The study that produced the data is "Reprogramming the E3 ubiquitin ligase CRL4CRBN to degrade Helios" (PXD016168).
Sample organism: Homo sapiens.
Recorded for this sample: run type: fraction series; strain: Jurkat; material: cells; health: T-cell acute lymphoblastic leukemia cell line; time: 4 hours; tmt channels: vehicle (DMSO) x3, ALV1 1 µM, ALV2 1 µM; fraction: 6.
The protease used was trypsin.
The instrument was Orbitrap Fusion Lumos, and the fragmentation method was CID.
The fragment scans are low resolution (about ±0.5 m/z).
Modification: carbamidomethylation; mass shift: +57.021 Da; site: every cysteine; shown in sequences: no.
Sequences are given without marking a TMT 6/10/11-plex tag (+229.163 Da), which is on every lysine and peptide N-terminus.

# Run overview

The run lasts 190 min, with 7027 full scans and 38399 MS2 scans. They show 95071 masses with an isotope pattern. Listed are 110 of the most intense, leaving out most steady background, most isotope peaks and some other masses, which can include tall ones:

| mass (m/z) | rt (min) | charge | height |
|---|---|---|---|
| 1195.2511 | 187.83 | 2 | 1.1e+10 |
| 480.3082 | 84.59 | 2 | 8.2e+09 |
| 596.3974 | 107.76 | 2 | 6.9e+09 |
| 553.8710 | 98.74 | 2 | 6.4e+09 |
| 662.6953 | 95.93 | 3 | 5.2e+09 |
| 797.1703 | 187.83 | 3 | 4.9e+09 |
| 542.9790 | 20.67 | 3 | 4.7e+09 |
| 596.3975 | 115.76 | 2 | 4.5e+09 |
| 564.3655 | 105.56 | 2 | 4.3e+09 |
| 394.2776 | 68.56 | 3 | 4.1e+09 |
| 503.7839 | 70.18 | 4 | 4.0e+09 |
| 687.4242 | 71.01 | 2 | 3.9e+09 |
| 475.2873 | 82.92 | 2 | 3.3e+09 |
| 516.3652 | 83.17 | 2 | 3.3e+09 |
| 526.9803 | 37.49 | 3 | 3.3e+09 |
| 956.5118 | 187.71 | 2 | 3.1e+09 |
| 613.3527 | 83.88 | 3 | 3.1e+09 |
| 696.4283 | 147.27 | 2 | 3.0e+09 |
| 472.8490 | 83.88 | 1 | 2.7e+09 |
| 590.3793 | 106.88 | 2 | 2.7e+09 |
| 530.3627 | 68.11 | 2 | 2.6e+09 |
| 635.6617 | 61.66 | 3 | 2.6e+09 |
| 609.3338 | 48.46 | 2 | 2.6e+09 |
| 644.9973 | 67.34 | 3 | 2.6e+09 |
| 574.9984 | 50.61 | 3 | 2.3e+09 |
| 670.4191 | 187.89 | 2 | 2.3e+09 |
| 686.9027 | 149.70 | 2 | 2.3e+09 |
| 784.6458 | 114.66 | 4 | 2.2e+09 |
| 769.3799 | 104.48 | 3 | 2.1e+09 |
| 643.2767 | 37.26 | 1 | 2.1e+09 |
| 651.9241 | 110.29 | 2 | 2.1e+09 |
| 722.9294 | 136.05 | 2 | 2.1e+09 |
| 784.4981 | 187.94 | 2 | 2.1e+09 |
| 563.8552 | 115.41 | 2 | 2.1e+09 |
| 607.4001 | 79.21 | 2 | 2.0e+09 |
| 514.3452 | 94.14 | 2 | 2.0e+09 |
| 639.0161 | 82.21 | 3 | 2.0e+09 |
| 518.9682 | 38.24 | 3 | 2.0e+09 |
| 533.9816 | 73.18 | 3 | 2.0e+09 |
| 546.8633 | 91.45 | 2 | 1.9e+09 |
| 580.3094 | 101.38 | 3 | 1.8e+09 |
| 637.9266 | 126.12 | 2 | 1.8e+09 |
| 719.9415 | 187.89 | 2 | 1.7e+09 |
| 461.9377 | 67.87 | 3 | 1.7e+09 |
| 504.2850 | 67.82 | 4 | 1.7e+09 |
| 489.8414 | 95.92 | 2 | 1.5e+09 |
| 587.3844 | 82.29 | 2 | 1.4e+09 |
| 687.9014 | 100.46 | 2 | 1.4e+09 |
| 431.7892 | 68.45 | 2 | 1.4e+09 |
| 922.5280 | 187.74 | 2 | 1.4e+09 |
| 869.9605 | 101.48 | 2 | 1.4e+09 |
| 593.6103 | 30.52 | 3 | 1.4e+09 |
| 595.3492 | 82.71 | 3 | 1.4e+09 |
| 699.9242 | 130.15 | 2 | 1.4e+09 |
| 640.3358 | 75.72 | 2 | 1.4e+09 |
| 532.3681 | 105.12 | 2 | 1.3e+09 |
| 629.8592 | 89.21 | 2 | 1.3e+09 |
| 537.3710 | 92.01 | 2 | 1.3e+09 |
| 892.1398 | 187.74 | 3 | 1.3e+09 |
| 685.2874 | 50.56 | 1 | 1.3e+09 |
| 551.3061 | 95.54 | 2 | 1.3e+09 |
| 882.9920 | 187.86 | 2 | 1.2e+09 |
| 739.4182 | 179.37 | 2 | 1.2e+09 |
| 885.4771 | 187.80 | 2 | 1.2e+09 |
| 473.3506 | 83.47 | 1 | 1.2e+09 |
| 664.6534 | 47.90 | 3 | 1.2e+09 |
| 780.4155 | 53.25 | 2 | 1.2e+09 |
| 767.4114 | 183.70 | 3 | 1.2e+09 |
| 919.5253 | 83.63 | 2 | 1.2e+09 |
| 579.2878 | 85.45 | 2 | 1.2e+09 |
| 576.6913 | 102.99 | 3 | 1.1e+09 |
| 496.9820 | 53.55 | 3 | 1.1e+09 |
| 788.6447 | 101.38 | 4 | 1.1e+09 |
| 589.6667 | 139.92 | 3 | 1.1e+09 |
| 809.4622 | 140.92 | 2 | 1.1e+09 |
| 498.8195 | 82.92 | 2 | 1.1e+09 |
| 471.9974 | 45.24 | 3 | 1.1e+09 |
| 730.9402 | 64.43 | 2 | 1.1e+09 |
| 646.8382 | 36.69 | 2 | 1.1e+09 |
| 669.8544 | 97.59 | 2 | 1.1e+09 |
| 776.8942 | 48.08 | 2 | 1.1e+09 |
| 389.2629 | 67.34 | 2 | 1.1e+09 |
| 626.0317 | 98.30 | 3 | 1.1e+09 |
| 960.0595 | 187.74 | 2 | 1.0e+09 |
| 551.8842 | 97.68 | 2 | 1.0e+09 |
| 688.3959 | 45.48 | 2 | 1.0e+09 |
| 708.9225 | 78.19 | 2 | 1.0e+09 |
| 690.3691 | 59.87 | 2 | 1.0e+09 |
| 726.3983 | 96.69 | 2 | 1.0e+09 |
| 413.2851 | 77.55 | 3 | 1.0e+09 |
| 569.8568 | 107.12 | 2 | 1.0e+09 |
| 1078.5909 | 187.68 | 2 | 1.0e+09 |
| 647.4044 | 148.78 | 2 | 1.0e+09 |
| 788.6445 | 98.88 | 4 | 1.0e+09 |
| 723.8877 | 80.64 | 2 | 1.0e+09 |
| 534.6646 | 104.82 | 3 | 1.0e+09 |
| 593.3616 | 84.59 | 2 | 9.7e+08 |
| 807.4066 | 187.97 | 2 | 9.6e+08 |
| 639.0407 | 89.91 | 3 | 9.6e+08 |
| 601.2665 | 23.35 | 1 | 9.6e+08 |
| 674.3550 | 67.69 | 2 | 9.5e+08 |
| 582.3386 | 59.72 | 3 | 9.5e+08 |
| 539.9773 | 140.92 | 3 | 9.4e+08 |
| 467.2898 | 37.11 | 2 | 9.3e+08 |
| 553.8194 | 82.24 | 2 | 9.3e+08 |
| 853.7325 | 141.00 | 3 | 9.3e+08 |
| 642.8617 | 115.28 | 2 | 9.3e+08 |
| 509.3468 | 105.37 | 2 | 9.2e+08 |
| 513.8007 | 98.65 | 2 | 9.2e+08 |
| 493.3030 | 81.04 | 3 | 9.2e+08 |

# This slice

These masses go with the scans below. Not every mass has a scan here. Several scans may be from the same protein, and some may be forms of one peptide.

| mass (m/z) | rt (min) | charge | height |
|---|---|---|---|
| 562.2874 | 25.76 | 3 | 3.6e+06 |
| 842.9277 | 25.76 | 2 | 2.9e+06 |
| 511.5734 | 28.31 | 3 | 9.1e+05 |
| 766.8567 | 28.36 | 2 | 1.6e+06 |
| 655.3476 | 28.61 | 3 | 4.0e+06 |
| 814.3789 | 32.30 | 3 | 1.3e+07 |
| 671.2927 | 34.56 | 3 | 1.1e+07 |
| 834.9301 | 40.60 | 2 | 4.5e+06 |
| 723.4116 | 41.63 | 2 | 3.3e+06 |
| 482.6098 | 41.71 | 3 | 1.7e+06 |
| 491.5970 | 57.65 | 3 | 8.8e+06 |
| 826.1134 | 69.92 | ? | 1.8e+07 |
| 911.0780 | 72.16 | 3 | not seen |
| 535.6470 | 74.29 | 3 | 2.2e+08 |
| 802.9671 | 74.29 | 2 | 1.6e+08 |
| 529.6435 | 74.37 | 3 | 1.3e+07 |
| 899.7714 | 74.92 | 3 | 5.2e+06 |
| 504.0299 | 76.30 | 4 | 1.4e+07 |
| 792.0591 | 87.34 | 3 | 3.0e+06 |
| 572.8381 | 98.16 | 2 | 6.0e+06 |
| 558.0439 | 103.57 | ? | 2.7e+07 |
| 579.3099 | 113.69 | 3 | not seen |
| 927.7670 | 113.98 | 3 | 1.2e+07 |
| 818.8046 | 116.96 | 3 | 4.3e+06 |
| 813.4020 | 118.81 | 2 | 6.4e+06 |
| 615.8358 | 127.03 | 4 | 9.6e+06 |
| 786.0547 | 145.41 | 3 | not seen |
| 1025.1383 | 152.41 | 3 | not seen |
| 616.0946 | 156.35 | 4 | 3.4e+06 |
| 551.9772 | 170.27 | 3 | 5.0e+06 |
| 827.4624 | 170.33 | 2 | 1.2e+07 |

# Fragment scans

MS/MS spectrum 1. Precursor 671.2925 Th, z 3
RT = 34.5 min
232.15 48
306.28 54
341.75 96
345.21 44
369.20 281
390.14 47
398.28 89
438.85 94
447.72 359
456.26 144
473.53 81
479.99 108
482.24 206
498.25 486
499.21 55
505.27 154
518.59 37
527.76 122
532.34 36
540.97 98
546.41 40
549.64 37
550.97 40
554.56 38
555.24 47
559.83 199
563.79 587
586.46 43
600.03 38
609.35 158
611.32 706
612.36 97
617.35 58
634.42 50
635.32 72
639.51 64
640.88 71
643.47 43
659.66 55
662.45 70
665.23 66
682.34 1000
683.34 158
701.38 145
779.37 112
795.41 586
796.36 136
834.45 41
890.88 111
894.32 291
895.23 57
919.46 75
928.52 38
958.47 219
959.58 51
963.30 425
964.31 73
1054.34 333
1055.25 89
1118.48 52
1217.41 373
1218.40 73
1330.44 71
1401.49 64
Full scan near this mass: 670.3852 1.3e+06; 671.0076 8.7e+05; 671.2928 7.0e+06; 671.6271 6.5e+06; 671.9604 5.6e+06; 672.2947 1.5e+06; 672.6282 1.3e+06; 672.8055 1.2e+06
Putative IDs:
* DCCNDCYLALEHGR (near certain)
Fragment annotation: 232.15 y2, 306.28 y5++, 341.75 y6++, 345.21 b1, 369.20 y3, 398.28 y7++, 447.72 b5++, 479.99 y8++, 498.25 y4, 499.21 y4 iso1, 505.27 b2, 527.76 b6++, 559.83 y9++, 609.35 b7++, 611.32 y5, 612.36 y5 iso1, 617.35 y10++, 682.34 y6, 683.34 y6 iso1, 701.38 b9++, 779.37 b4, 795.41 y7, 796.36 y7 iso1, 834.45 y13++, 890.88 b12++, 894.32 b5, 895.23 b5 iso1, 919.46 b13++, 958.47 y8, 959.58 y8 iso1, 1054.34 b6, 1055.25 b6 iso1, 1118.48 y9, 1217.41 b7, 1218.40 b7 iso1, 1330.44 b8, 1401.49 b9

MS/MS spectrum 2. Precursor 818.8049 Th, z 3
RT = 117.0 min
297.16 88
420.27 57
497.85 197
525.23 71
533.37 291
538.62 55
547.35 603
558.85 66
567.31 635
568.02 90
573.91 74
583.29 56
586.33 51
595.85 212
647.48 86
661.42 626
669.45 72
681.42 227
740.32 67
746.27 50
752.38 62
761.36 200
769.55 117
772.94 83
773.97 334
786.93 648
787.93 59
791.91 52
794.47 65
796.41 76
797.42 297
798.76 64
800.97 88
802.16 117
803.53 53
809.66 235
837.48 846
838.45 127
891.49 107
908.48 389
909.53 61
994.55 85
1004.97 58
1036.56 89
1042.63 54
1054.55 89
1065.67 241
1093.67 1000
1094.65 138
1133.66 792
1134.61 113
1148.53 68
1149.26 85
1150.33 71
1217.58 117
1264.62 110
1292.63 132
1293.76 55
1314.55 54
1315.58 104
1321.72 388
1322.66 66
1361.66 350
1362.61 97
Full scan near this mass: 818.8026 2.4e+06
Putative IDs:
* AAGR[Methyl]GIPAGVPMPQAPAGLAGPVR (likely)
Fragment annotation: 497.85 b9++, 547.35 b10++, 567.31 y12++, 595.85 b11++, 661.42 b12++, 669.45 y7, 681.42 y14++, 740.32 y8, 752.38 b6-NH3, 769.55 b6, 773.97 b14++, 809.66 b15++, 837.48 y9, 838.45 y9 iso1, 891.49 y10-NH3 or y19-NH3++, 908.48 y10, 994.55 b9, 1036.56 y11, 1065.67 a10, 1093.67 b10, 1094.65 b10 iso1, 1133.66 y12, 1134.61 y12 iso1, 1264.62 y13, 1321.72 b12, 1322.66 b12 iso1, 1361.66 y14, 1362.61 y14 iso1

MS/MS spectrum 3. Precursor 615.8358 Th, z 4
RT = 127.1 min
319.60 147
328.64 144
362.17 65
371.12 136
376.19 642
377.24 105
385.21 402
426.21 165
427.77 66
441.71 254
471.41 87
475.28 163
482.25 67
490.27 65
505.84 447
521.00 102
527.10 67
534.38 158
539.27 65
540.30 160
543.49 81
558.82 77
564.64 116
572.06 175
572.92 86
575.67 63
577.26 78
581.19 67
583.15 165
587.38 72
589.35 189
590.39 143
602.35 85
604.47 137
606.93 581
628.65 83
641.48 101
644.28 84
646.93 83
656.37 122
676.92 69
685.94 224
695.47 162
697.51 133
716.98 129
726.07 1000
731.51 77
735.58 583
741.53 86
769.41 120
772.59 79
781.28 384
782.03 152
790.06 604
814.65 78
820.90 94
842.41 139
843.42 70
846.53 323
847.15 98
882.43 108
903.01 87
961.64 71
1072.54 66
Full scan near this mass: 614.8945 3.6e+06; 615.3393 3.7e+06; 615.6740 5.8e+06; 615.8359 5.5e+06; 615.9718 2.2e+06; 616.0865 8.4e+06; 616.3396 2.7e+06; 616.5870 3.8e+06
Putative IDs:
* DHSSLLQGTLAEHFGVLPGPR (near certain)
Fragment annotation: 328.64 b4++, 385.21 b5++, 426.21 y4, 441.71 b6++, 482.25 b2, 490.27 y9++, 505.84 b7++, 527.10 y15+++, 539.27 y5, 641.48 b10++ or b16+++, 646.93 y12++, 656.37 b4, 676.92 b11++, 695.47 y7, 697.51 y13++, 726.07 y14++, 741.53 b12++, 769.41 b5, 790.06 y15++, 842.41 y8, 843.42 y8 iso1, 846.53 y16++, 882.43 b6, 903.01 y17++ or b15-H2O++

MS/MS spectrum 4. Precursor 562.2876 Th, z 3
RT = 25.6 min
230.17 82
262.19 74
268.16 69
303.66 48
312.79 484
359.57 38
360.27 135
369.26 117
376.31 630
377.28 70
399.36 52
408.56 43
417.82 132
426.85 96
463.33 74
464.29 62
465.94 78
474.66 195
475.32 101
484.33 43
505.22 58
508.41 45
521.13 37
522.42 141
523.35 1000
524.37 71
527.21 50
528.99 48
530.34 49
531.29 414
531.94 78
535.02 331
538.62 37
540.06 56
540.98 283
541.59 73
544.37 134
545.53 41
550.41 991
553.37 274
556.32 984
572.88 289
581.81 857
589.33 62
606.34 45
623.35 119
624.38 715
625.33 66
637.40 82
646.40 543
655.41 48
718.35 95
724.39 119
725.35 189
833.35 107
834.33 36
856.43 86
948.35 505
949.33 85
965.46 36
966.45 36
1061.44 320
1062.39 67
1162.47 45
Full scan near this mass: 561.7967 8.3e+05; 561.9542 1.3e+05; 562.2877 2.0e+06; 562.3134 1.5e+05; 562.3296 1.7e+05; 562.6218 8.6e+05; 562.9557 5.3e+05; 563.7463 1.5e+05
Putative IDs:
* SGTNEDDLTM[Oxidation]K (near certain)
Fragment annotation: 262.19 y2++, 312.79 y3++, 369.26 y4++, 376.31 y1, 377.28 y1 iso1, 426.85 y5++, 474.66 b7++, 475.32 b3, 484.33 y6++, 505.22 y2-H2O, 522.42 b8-H2O++, 523.35 y2, 524.37 y2 iso1, 531.29 b8++, 556.32 precursor-H2O+++, 572.88 b9-H2O++, 581.81 b9++, 589.33 b4, 624.38 y3, 625.33 y3 iso1, 646.40 b10-H2O++, 655.41 b10++, 718.35 b5, 833.35 b6, 834.33 b6 iso1, 948.35 b7, 949.33 b7 iso1, 1061.44 b8, 1062.39 b8 iso1, 1162.47 b9

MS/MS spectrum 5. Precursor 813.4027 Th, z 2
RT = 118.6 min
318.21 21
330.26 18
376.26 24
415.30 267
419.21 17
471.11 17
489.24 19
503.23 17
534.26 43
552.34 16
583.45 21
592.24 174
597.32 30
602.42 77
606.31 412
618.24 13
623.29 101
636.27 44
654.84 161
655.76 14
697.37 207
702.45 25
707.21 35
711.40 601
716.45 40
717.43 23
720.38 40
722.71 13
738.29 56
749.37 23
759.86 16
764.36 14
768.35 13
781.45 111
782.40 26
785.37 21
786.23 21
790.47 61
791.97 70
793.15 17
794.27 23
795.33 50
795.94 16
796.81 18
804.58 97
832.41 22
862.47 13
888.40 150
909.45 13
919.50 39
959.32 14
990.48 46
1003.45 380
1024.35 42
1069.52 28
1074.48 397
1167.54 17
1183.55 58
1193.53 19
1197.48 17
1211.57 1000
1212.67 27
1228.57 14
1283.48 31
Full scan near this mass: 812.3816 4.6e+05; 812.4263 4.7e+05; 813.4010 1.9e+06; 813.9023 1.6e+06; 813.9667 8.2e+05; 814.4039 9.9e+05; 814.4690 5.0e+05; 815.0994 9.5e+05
Putative IDs:
* ICVNGDDAHPLW (near certain)
Fragment annotation: 318.21 y2, 415.30 y3, 534.26 y4-H2O, 602.42 b3, 606.31 b9++ or y5-NH3, 623.29 y5, 654.84 b10++, 711.40 b11++, 716.45 b4, 717.43 b4 iso1, 720.38 y6-H2O, 738.29 y6, 804.58 precursor-H2O++, 888.40 b6, 1003.45 b7, 1024.35 y9, 1074.48 b8, 1183.55 a9, 1211.57 b9, 1212.67 b9 iso1, 1283.48 y11

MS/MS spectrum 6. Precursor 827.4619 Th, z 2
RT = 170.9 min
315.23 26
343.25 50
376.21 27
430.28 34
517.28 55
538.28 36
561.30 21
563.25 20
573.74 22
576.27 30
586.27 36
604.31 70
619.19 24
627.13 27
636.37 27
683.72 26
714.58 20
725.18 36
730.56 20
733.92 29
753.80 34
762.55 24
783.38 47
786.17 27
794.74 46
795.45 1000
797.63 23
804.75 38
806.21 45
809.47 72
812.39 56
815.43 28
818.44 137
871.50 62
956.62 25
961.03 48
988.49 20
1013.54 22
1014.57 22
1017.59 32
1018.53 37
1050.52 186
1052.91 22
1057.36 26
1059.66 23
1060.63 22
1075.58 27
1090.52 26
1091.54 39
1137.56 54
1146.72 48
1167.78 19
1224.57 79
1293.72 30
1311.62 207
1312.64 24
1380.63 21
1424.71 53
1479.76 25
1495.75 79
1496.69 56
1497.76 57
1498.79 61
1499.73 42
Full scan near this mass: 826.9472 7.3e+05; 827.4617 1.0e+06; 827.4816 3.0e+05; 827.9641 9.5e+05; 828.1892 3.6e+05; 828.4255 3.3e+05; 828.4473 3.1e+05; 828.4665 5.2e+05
Putative IDs:
* LSSSPGLFGAFSVR (near certain)
Fragment annotation: 315.23 a1, 343.25 b1, 430.28 b2, 517.28 b3, 561.30 y5-H2O, 576.27 a4, 586.27 b4-H2O, 604.31 b4, 619.19 y6-NH3, 636.37 y6, 783.38 y7, 818.44 precursor-H2O++, 871.50 b7, 1018.53 b8, 1050.52 y10, 1075.58 b9, 1137.56 y11, 1146.72 b10, 1224.57 y12, 1311.62 y13, 1312.64 y13 iso1, 1380.63 b12, 1479.76 b13

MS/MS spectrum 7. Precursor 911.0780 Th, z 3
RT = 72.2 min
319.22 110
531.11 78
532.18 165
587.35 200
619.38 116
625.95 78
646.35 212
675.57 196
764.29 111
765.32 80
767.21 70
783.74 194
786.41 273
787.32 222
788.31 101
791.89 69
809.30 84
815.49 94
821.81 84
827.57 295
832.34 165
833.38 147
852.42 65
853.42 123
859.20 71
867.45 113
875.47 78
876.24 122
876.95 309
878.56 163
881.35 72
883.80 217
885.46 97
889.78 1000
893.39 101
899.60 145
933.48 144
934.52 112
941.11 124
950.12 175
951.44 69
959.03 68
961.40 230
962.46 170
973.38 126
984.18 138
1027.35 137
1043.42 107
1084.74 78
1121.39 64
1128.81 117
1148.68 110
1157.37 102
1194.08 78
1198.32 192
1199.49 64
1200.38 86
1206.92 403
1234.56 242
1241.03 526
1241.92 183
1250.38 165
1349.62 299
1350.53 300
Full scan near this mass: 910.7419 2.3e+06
Putative IDs:
* YESGPDGGEEVSM[Oxidation]SVEWNGGVSGR at M+1 (very likely)
Fragment annotation: 319.22 y3, 531.11 y10++, 532.18 y6, 625.95 b10++, 646.35 y7, 832.34 y8, 878.56 b6, 885.46 b15++, 889.78 y17-H2O++ or y17-NH3++, 941.11 b16-H2O++, 950.12 b16++, 961.40 y9, 962.46 y9 iso1, 1043.42 y10-NH3 or b17++, 1121.39 b9, 1128.81 b19++, 1157.37 b20++, 1206.92 b21++, 1241.03 b22-H2O++, 1250.38 b10 or b22++, 1349.62 b11, 1350.53 b11 iso1

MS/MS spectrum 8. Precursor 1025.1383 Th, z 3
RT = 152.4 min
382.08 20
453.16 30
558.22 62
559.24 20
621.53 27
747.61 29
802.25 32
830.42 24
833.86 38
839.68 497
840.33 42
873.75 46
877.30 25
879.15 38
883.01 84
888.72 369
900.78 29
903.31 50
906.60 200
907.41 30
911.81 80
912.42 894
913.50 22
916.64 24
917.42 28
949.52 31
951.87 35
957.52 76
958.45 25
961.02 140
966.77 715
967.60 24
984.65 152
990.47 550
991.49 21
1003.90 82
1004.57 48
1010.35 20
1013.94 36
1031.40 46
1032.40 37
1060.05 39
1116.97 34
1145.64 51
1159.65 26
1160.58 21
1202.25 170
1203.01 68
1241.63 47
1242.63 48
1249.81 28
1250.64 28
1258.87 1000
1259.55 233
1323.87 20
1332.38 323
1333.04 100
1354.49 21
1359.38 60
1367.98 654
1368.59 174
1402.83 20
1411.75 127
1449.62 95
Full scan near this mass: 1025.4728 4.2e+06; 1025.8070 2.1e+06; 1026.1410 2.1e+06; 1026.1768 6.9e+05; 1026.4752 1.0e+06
Putative IDs:
* TSEQLDQPISACCFNHNGNIFAYAS (very likely)
Fragment annotation: 558.22 y5, 559.24 y5 iso1, 903.31 b6, 1031.40 b7, 1032.40 b7 iso1, 1202.25 b19++, 1241.63 b9, 1258.87 b20++, 1332.38 b21++, 1354.49 y12, 1367.98 b22++, 1449.62 b23++

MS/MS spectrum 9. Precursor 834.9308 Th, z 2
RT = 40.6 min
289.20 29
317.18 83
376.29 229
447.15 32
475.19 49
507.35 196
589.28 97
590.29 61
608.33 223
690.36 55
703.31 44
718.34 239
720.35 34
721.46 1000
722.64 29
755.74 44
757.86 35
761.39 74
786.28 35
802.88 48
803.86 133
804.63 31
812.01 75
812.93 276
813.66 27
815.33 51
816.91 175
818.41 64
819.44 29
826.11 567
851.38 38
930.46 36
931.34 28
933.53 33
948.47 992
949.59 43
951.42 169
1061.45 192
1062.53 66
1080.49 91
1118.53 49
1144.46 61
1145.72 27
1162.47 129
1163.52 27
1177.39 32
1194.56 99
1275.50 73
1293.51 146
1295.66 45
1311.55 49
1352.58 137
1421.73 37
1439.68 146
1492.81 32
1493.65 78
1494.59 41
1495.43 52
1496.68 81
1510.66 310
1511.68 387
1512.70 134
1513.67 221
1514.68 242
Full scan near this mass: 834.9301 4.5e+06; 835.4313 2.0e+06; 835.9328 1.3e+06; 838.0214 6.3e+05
Against scan 4, the neutral mass is about 15.99 Da lighter. Shared peaks include that scan's b3, b4, b5, b7, b8, b9 and y1. Moved by the same mass: that scan's y2 to 507.35, y3 to 608.33.
Putative IDs:
* SGTNEDDLTMK (near certain)
Fragment annotation: 289.20 a1, 317.18 b1, 376.29 y1, 447.15 a3, 475.19 b3, 507.35 y2, 589.28 b4, 608.33 y3, 690.36 a5, 703.31 y4-H2O, 718.34 b5, 721.46 y4, 722.64 y4 iso1, 815.33 b6-H2O, 818.41 y5-H2O, 826.11 precursor-H2O++, 930.46 b7-H2O, 933.53 y6-H2O, 948.47 b7, 949.59 b7 iso1, 951.42 y6, 1061.45 b8, 1080.49 y7, 1144.46 b9-H2O, 1162.47 b9, 1163.52 b9 iso1, 1194.56 y8, 1275.50 b10-H2O, 1293.51 b10, 1295.66 y9, 1352.58 y10

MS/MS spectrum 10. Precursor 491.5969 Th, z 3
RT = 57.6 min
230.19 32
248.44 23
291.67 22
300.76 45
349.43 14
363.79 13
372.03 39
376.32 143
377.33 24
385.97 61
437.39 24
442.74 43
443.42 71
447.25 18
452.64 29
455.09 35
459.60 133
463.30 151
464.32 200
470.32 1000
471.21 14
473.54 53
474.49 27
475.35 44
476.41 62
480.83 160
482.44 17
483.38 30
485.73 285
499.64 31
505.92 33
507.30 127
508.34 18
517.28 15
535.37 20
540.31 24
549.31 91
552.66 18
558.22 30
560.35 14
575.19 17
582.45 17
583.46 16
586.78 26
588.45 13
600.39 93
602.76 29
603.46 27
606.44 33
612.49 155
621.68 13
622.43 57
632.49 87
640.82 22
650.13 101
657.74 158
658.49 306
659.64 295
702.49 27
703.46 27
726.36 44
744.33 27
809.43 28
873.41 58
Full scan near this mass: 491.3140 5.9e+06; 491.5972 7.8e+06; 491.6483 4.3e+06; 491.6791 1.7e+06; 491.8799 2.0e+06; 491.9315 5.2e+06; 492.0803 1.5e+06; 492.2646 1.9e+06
Putative IDs:
* FYWM[Oxidation]HSK (near certain)
Fragment annotation: 376.32 y1, 463.30 y2, 485.73 precursor-H2O+++, 505.92 b5++, 600.39 y3, 726.36 b3, 873.41 b4

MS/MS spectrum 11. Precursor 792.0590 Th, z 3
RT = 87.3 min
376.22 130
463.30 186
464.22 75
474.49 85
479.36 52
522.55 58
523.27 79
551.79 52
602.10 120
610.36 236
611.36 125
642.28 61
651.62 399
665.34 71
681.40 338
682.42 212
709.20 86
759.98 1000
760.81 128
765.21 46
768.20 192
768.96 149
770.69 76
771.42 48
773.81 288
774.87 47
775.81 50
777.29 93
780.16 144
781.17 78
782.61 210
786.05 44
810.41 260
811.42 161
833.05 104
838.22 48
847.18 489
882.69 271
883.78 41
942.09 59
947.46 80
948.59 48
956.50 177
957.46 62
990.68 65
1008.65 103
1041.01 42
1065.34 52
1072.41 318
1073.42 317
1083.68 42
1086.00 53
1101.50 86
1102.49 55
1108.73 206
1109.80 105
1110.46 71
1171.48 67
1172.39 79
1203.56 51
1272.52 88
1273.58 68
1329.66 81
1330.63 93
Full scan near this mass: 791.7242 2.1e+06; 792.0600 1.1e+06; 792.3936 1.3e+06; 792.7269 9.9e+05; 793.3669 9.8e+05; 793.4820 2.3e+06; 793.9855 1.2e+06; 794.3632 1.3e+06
Putative IDs:
* QFCYEDVTGPHEAFSK at M+1 (very likely)
Fragment annotation: 376.22 y1, 463.30 y2, 464.22 y2 iso1, 474.49 y6++, 551.79 y8++, 602.10 y9++, 610.36 y3, 611.36 y3 iso1, 642.28 y10-H2O++, 651.62 y10++, 665.34 b3, 681.40 y4, 709.20 y11++, 782.61 b11++, 810.41 y5, 811.42 y5 iso1, 847.18 b12++, 882.69 b13++, 947.46 y6, 948.59 y6 iso1, 1008.65 y15++, 1072.41 b6, 1101.50 y8, 1102.49 y8 iso1, 1171.48 b7, 1272.52 b8, 1273.58 b8 iso1, 1329.66 b9

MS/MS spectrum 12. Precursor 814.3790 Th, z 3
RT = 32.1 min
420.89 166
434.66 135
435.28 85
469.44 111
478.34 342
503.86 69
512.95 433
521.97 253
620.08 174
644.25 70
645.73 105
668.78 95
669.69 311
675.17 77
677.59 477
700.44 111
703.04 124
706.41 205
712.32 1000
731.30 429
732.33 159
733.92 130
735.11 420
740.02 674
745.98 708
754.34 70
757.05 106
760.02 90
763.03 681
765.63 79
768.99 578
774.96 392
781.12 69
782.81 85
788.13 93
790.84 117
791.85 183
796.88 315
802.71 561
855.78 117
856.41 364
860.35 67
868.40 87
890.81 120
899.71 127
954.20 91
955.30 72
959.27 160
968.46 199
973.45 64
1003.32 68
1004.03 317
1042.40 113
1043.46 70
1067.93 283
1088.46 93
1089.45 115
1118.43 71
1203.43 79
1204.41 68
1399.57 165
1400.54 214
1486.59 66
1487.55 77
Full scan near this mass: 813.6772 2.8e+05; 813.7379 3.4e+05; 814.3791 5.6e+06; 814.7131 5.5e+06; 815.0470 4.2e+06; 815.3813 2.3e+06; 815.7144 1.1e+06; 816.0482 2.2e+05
Putative IDs:
* VCNQHSSPVDDIESHAQTST (near certain)
Fragment annotation: 434.66 b5++, 478.34 b6++, 521.97 b7++, 620.08 b9++, 644.25 y6, 645.73 b15+++ or y18-H2O+++, 668.78 b10-NH3++ or b10-H2O++, 669.69 b16+++, 677.59 b10++, 700.44 y13++, 712.32 b17+++, 731.30 y7 or b4, 735.11 b11++, 745.98 b18+++, 774.96 b19+++, 782.81 b12-NH3++ or b12-H2O++, 791.85 b12++, 855.78 y16++ or b13++, 860.35 y8, 868.40 b5, 890.81 b14-NH3++ or b14-H2O++, 899.71 b14++, 973.45 y9, 1003.32 b16++, 1042.40 b7, 1043.46 b7 iso1, 1067.93 b17++, 1088.46 y10, 1118.43 b18++, 1203.43 y11, 1204.41 y11 iso1, 1399.57 y13, 1486.59 y14

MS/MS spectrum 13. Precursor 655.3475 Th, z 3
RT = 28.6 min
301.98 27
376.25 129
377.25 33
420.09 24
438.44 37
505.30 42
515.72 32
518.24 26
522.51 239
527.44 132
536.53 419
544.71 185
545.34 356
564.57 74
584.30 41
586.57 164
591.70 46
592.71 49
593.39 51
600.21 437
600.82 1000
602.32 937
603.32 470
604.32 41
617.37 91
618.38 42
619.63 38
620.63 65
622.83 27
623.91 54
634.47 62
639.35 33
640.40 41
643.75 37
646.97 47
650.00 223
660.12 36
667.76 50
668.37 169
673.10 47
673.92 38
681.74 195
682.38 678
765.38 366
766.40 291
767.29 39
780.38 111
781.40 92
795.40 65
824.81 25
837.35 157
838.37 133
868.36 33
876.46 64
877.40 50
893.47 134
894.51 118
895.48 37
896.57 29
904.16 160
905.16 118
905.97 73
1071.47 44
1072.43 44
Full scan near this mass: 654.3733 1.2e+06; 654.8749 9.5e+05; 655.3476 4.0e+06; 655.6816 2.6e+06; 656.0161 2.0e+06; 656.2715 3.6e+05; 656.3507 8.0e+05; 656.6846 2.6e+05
Putative IDs:
* SSNVYGPHQYPEK (near certain)
Fragment annotation: 376.25 y1, 377.25 y1 iso1, 505.30 y2, 515.72 y6++, 518.24 b3, 527.44 b8-H2O++, 536.53 b8++, 592.71 y8++, 600.21 b9++, 602.32 y3, 603.32 y3 iso1, 617.37 b4, 618.38 b4 iso1, 681.74 b10++, 765.38 y4, 780.38 b5, 837.35 b6, 876.46 y5-NH3, 893.47 y5, 1071.47 b8

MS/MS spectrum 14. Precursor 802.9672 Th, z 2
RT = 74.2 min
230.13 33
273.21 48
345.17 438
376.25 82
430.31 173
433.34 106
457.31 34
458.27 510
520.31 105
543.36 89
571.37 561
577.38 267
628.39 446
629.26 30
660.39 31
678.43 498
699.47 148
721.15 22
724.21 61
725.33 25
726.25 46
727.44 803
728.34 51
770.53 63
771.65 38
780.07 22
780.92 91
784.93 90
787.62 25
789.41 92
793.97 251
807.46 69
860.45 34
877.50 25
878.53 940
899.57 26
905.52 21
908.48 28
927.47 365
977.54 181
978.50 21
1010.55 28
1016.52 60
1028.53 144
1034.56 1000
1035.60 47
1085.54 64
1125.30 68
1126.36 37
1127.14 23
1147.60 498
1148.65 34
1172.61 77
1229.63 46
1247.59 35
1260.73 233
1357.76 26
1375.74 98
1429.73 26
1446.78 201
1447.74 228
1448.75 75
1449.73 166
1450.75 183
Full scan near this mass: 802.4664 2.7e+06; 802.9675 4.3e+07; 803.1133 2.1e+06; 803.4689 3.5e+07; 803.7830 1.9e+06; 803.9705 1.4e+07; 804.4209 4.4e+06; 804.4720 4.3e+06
Putative IDs:
* DIIGVAETGSGK (near certain)
Fragment annotation: 345.17 b1, 376.25 y1, 430.31 a2, 433.34 y2, 458.27 b2, 520.31 y3, 543.36 a3, 571.37 b3, 577.38 y4, 628.39 b4, 629.26 b4 iso1, 660.39 y5-H2O, 678.43 y5, 699.47 a5, 727.44 b5, 728.34 b5 iso1, 770.53 a6, 789.41 y6-H2O, 793.97 precursor-H2O++, 807.46 y6, 860.45 y7-H2O, 878.53 y7, 899.57 a7, 927.47 b7, 977.54 y8, 978.50 y8 iso1, 1010.55 b8-H2O, 1016.52 y9-H2O, 1028.53 b8, 1034.56 y9, 1035.60 y9 iso1, 1085.54 b9, 1147.60 y10, 1148.65 y10 iso1, 1172.61 b10, 1229.63 b11, 1260.73 y11

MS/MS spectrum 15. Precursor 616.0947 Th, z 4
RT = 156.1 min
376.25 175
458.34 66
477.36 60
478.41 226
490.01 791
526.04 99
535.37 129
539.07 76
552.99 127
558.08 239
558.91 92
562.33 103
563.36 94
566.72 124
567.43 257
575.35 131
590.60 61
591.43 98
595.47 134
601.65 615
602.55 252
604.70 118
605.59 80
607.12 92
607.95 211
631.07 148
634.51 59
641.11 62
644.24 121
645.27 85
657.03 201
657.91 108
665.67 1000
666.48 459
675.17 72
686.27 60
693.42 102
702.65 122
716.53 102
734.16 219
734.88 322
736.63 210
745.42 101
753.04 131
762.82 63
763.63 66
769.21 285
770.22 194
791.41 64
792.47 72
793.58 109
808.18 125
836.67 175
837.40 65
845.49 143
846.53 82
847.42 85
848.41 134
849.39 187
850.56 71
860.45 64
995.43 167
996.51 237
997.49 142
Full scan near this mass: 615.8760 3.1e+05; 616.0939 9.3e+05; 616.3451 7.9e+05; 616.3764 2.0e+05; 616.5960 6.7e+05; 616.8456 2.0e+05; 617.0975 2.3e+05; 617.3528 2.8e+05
Putative IDs:
* EVWFGFHQSVRPSLWK (near certain)
Fragment annotation: 376.25 y1, 458.34 b2, 490.01 y10+++, 562.33 y2, 566.72 b7++, 601.65 y8++, 631.07 b8++, 644.24 b3, 665.67 y9++, 734.16 y10++, 745.42 y4-NH3, 791.41 b4, 848.41 b5, 995.43 b6

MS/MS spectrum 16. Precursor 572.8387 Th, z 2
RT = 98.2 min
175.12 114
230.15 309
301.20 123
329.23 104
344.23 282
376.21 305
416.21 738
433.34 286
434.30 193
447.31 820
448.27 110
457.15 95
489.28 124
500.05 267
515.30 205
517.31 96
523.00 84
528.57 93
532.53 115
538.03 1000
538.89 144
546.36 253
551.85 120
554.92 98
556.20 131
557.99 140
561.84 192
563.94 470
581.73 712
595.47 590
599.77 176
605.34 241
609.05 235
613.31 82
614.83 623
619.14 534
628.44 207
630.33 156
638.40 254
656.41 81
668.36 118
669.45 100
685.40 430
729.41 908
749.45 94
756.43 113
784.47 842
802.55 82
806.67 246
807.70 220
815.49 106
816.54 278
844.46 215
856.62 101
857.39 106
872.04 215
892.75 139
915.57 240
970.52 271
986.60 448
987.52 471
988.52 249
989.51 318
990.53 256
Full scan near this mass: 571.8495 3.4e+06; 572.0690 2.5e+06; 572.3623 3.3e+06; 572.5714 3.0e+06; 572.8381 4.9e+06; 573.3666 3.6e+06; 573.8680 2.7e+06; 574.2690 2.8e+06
Putative IDs:
* ADVLGVWR (near certain)
Fragment annotation: 175.12 y1, 301.20 b1, 416.21 b2, 515.30 b3, 517.31 y4, 563.94 precursor-H2O++, 613.31 y5-NH3, 628.44 b4, 630.33 y5, 685.40 b5, 729.41 y6, 756.43 a6, 784.47 b6, 844.46 y7, 970.52 b7

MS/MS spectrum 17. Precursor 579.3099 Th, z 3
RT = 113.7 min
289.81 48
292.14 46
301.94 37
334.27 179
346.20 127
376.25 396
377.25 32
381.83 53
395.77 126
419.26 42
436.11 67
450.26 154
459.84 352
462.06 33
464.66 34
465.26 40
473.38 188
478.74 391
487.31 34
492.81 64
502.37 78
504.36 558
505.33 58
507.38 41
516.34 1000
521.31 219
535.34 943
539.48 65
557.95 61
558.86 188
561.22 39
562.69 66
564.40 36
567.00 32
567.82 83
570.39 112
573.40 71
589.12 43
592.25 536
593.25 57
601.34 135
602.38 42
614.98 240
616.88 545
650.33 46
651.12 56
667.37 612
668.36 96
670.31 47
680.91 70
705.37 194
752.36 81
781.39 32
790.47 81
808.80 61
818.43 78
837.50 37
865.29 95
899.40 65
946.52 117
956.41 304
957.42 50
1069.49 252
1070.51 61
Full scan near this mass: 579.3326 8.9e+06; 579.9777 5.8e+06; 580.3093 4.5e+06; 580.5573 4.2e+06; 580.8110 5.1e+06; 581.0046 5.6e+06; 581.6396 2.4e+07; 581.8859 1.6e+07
Putative IDs:
* DPFYM[Oxidation]GLYQK (near certain)
Fragment annotation: 334.27 y3++, 376.25 y1, 377.25 y1 iso1, 419.26 y5++, 450.26 b5++, 478.74 b6++, 487.31 y2-NH3, 492.81 y6++, 504.36 y2, 505.33 y2 iso1, 535.34 b7++, 561.22 a3, 616.88 b8++, 650.33 y3-NH3, 667.37 y3, 668.36 y3 iso1, 680.91 b9++, 752.36 b4, 837.50 y5, 899.40 b5, 956.41 b6, 957.42 b6 iso1, 1069.49 b7, 1070.51 b7 iso1

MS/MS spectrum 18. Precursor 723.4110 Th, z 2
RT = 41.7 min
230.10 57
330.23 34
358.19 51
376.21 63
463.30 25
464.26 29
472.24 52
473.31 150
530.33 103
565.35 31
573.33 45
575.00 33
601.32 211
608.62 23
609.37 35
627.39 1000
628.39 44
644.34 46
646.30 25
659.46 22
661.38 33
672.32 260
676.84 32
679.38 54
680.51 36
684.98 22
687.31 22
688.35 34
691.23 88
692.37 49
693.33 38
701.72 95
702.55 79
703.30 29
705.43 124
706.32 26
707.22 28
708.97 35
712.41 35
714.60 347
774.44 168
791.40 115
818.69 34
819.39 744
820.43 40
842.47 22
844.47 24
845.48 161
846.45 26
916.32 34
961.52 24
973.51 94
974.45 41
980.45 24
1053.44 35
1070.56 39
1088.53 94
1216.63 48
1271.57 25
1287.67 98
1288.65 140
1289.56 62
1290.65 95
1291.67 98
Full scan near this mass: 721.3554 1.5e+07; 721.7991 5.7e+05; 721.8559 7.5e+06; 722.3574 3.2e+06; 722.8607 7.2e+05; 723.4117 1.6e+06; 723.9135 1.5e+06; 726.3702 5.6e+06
Putative IDs:
* QNEAFPGPK (near certain)
Fragment annotation: 330.23 a1, 358.19 b1, 376.21 y1, 472.24 b2, 473.31 y2, 530.33 y3, 573.33 a3, 601.32 b3, 609.37 y4-H2O, 627.39 y4, 628.39 y4 iso1, 644.34 a4, 672.32 b4, 714.60 precursor-H2O++, 774.44 y5, 791.40 a5, 819.39 b5, 820.43 b5 iso1, 845.48 y6, 846.45 y6 iso1, 916.32 b6, 973.51 b7, 1053.44 b8-NH3, 1088.53 y8

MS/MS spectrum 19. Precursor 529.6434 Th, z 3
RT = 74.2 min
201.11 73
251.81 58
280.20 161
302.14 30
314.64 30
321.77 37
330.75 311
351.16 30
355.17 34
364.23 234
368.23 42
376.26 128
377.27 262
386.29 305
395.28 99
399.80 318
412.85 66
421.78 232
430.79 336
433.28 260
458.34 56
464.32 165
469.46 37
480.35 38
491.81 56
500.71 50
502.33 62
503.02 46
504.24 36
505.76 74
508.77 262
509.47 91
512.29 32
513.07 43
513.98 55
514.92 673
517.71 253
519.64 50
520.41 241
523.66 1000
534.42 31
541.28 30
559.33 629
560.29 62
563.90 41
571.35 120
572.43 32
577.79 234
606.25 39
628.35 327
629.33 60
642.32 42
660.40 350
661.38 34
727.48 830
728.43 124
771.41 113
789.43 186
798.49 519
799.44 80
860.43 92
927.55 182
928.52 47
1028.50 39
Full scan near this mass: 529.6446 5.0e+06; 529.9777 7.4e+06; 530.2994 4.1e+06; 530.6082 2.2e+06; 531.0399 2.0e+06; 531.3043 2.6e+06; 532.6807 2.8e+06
Against scan 14, this peptide measures about 18.01 Da lighter. Shared peaks include scan 14's b2, b3, b4, b5, b7, b8, y1 and y2. Moved by the same mass: scan 14's y3 to 502.33, y4 to 559.33, y5 to 660.40, y6 to 789.43, y7 to 860.43.
Putative IDs:
* DIIGVAETGS[Dehydrated]GK (likely)
Fragment annotation: 251.81 y3++, 280.20 y4++, 330.75 y5++, 364.23 b5++, 376.26 y1, 395.28 y6++, 399.80 b6++, 421.78 y7-H2O++, 430.79 y7++, 433.28 y2, 458.34 b2, 464.32 b7++, 480.35 y8++, 502.33 y3, 505.76 b8-H2O++, 508.77 y9++, 514.92 b8++, 523.66 precursor-H2O+++, 534.42 b9-H2O++, 541.28 y4-H2O, 559.33 y4, 560.29 y4 iso1, 571.35 b3, 572.43 b3 iso1, 577.79 b10++, 628.35 b4, 629.33 b4 iso1, 642.32 y5-H2O, 660.40 y5, 661.38 y5 iso1, 727.48 b5, 728.43 b5 iso1, 771.41 y6-H2O, 789.43 y6, 798.49 b6, 799.44 b6 iso1, 860.43 y7, 927.55 b7, 928.52 b7 iso1, 1028.50 b8

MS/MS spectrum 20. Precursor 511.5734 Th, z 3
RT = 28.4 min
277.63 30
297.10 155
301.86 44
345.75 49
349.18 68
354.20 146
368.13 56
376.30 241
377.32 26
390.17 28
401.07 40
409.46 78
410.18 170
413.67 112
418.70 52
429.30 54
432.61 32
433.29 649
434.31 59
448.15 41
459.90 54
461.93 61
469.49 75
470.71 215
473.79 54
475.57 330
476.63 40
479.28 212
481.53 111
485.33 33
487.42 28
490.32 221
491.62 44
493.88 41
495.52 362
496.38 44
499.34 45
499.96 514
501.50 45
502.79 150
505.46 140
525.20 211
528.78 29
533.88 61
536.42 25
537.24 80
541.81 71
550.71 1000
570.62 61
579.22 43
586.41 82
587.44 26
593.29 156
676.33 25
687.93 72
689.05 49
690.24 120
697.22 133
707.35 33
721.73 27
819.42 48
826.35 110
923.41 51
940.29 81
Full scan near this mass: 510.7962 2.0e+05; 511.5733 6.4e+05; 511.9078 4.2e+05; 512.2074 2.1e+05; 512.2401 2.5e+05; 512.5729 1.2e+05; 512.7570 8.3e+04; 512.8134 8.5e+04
Putative IDs:
* CFCENCGK (near certain)
Fragment annotation: 297.10 y3++, 354.20 y4++, 376.30 y1, 377.32 y1 iso1, 390.17 b1, 410.18 y5-NH3++ or y5-H2O++, 413.67 b4++, 418.70 y5++, 433.29 y2, 434.31 y2 iso1, 470.71 b5++, 537.24 b2, 550.71 b6++, 579.22 b7++, 593.29 y3, 697.22 b3, 707.35 y4, 826.35 b4, 940.29 b5

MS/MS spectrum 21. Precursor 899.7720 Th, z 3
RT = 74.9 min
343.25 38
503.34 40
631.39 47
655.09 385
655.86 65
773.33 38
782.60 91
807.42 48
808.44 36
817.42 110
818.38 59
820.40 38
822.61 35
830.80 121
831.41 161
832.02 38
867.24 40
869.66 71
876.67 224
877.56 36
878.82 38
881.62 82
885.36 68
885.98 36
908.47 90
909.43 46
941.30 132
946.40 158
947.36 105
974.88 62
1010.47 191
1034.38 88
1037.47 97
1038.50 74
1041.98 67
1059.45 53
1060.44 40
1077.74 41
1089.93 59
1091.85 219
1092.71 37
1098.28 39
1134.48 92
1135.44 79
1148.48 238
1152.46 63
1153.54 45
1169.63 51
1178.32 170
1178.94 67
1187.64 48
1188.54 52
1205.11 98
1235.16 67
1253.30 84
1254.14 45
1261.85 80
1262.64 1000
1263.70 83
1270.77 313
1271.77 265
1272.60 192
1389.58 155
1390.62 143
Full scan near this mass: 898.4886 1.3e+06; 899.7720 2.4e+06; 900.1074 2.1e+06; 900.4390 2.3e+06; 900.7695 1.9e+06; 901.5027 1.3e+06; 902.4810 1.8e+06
Putative IDs:
* LCQGEELQSDRDETGAYLIDR (near certain)
Fragment annotation: 343.25 b1, 503.34 b2, 631.39 b3, 655.09 y11++, 773.33 b11++, 807.42 y7, 817.42 b5, 818.38 b5 iso1, 830.80 b12++, 876.67 y15++, 908.47 y8, 909.43 y8 iso1, 941.30 y16++, 946.40 b6, 947.36 b6 iso1, 1010.47 b16++, 1034.38 y18++, 1037.47 y9, 1038.50 y9 iso1, 1059.45 b7, 1060.44 b7 iso1, 1091.85 b17++, 1134.48 y10-H2O, 1135.44 y10-H2O iso1, 1148.48 b18++, 1152.46 y10, 1153.54 y10 iso1, 1178.32 y20++, 1187.64 b8, 1253.30 b20-H2O++, 1389.58 b10, 1390.62 b10 iso1

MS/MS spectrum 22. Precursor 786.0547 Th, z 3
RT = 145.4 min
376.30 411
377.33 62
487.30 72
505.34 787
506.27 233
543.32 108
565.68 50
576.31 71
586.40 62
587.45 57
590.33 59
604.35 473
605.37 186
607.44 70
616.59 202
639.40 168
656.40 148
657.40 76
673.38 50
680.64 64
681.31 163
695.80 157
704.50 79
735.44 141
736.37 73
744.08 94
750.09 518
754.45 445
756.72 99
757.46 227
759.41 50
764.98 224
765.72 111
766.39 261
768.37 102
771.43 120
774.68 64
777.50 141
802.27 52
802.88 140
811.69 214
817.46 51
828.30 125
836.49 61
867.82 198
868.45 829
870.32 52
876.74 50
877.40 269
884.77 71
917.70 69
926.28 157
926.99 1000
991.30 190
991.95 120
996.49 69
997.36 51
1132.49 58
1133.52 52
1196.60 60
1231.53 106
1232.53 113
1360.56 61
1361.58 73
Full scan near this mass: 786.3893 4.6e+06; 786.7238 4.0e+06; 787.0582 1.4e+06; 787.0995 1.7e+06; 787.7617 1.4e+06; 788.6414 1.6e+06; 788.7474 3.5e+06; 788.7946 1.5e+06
Putative IDs:
* DVVLMDDDVECTMVEK (near certain)
Fragment annotation: 376.30 y1, 377.33 y1 iso1, 487.30 y2-H2O, 505.34 y2, 506.27 y2 iso1, 543.32 b3, 586.40 y3-H2O, 604.35 y3, 605.37 y3 iso1, 607.44 b9-H2O++, 616.59 b9++, 656.40 b4, 657.40 b4 iso1, 681.31 b10++, 735.44 y4, 736.37 y4 iso1, 811.69 b12++, 836.49 y5, 867.82 b13-H2O++, 926.28 b14++, 991.30 b15++, 996.49 y6, 997.36 y6 iso1, 1132.49 b8, 1133.52 b8 iso1, 1231.53 b9, 1360.56 b10

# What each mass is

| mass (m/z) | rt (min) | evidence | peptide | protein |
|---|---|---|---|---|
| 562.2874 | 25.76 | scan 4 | SGTNEDDLTM[Oxidation]K | POLR3A |
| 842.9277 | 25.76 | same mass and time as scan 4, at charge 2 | SGTNEDDLTM[Oxidation]K | POLR3A |
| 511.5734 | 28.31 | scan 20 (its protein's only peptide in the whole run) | CFCENCGK | USP18 (rests on one peptide) |
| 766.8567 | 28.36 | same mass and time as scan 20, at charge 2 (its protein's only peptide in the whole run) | CFCENCGK | USP18 (rests on one peptide) |
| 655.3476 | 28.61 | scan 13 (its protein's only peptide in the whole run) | SSNVYGPHQYPEK | TGDS (rests on one peptide) |
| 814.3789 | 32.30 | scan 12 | VCNQHSSPVDDIESHAQTST | PITPNC1 |
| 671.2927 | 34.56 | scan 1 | DCCNDCYLALEHGR | MED13 |
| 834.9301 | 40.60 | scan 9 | SGTNEDDLTMK | POLR3A |
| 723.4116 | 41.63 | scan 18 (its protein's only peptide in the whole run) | QNEAFPGPK | ATG2A (rests on one peptide) |
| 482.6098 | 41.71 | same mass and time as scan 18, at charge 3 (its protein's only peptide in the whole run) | QNEAFPGPK | ATG2A (rests on one peptide) |
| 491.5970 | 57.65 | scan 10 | FYWM[Oxidation]HSK | SNUPN |
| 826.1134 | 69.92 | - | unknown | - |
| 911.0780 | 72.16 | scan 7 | YESGPDGGEEVSM[Oxidation]SVEWNGGVSGR at M+1 | KLC1 |
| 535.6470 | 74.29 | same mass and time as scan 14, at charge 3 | DIIGVAETGSGK | DDX23 |
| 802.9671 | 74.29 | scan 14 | DIIGVAETGSGK | DDX23 |
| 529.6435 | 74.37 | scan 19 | DIIGVAETGS[Dehydrated]GK (uncertain) | DDX23, if the peptide is right |
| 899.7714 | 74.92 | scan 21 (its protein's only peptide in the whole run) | LCQGEELQSDRDETGAYLIDR | KCTD17 (rests on one peptide) |
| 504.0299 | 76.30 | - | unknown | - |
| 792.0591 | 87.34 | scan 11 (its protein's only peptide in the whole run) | QFCYEDVTGPHEAFSK at M+1 | ZKSCAN2 (rests on one peptide) |
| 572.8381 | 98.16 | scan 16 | ADVLGVWR | MED13 |
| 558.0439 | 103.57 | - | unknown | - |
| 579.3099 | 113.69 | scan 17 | DPFYM[Oxidation]GLYQK | ME2 |
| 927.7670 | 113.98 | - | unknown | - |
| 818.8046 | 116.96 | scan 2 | AAGR[Methyl]GIPAGVPMPQAPAGLAGPVR (uncertain) | SNRPB, if the peptide is right |
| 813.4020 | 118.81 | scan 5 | ICVNGDDAHPLW | GPX4 |
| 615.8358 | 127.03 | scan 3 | DHSSLLQGTLAEHFGVLPGPR | RPRD2 |
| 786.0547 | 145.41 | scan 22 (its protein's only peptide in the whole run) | DVVLMDDDVECTMVEK | PRKCQ (rests on one peptide) |
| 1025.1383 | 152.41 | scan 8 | TSEQLDQPISACCFNHNGNIFAYAS | RAE1 |
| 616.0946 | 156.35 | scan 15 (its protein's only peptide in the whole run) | EVWFGFHQSVRPSLWK | AGO2 (rests on one peptide) |
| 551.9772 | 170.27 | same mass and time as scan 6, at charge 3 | LSSSPGLFGAFSVR | RPRD2 |
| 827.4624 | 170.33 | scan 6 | LSSSPGLFGAFSVR | RPRD2 |

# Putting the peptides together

- Scans 1 and 16: 2 peptides of Mediator of RNA polymerase II transcription subunit 13 (MED13, Q9UHV7). These scans cover residues 63-70 and 1227-1240 of its 2174 residues.
- Scans 3 and 6: 2 peptides of Regulation of nuclear pre-mRNA domain-containing protein 2 (RPRD2, Q5VT52). These scans cover residues 906-919 and 1327-1347 of its 1461 residues.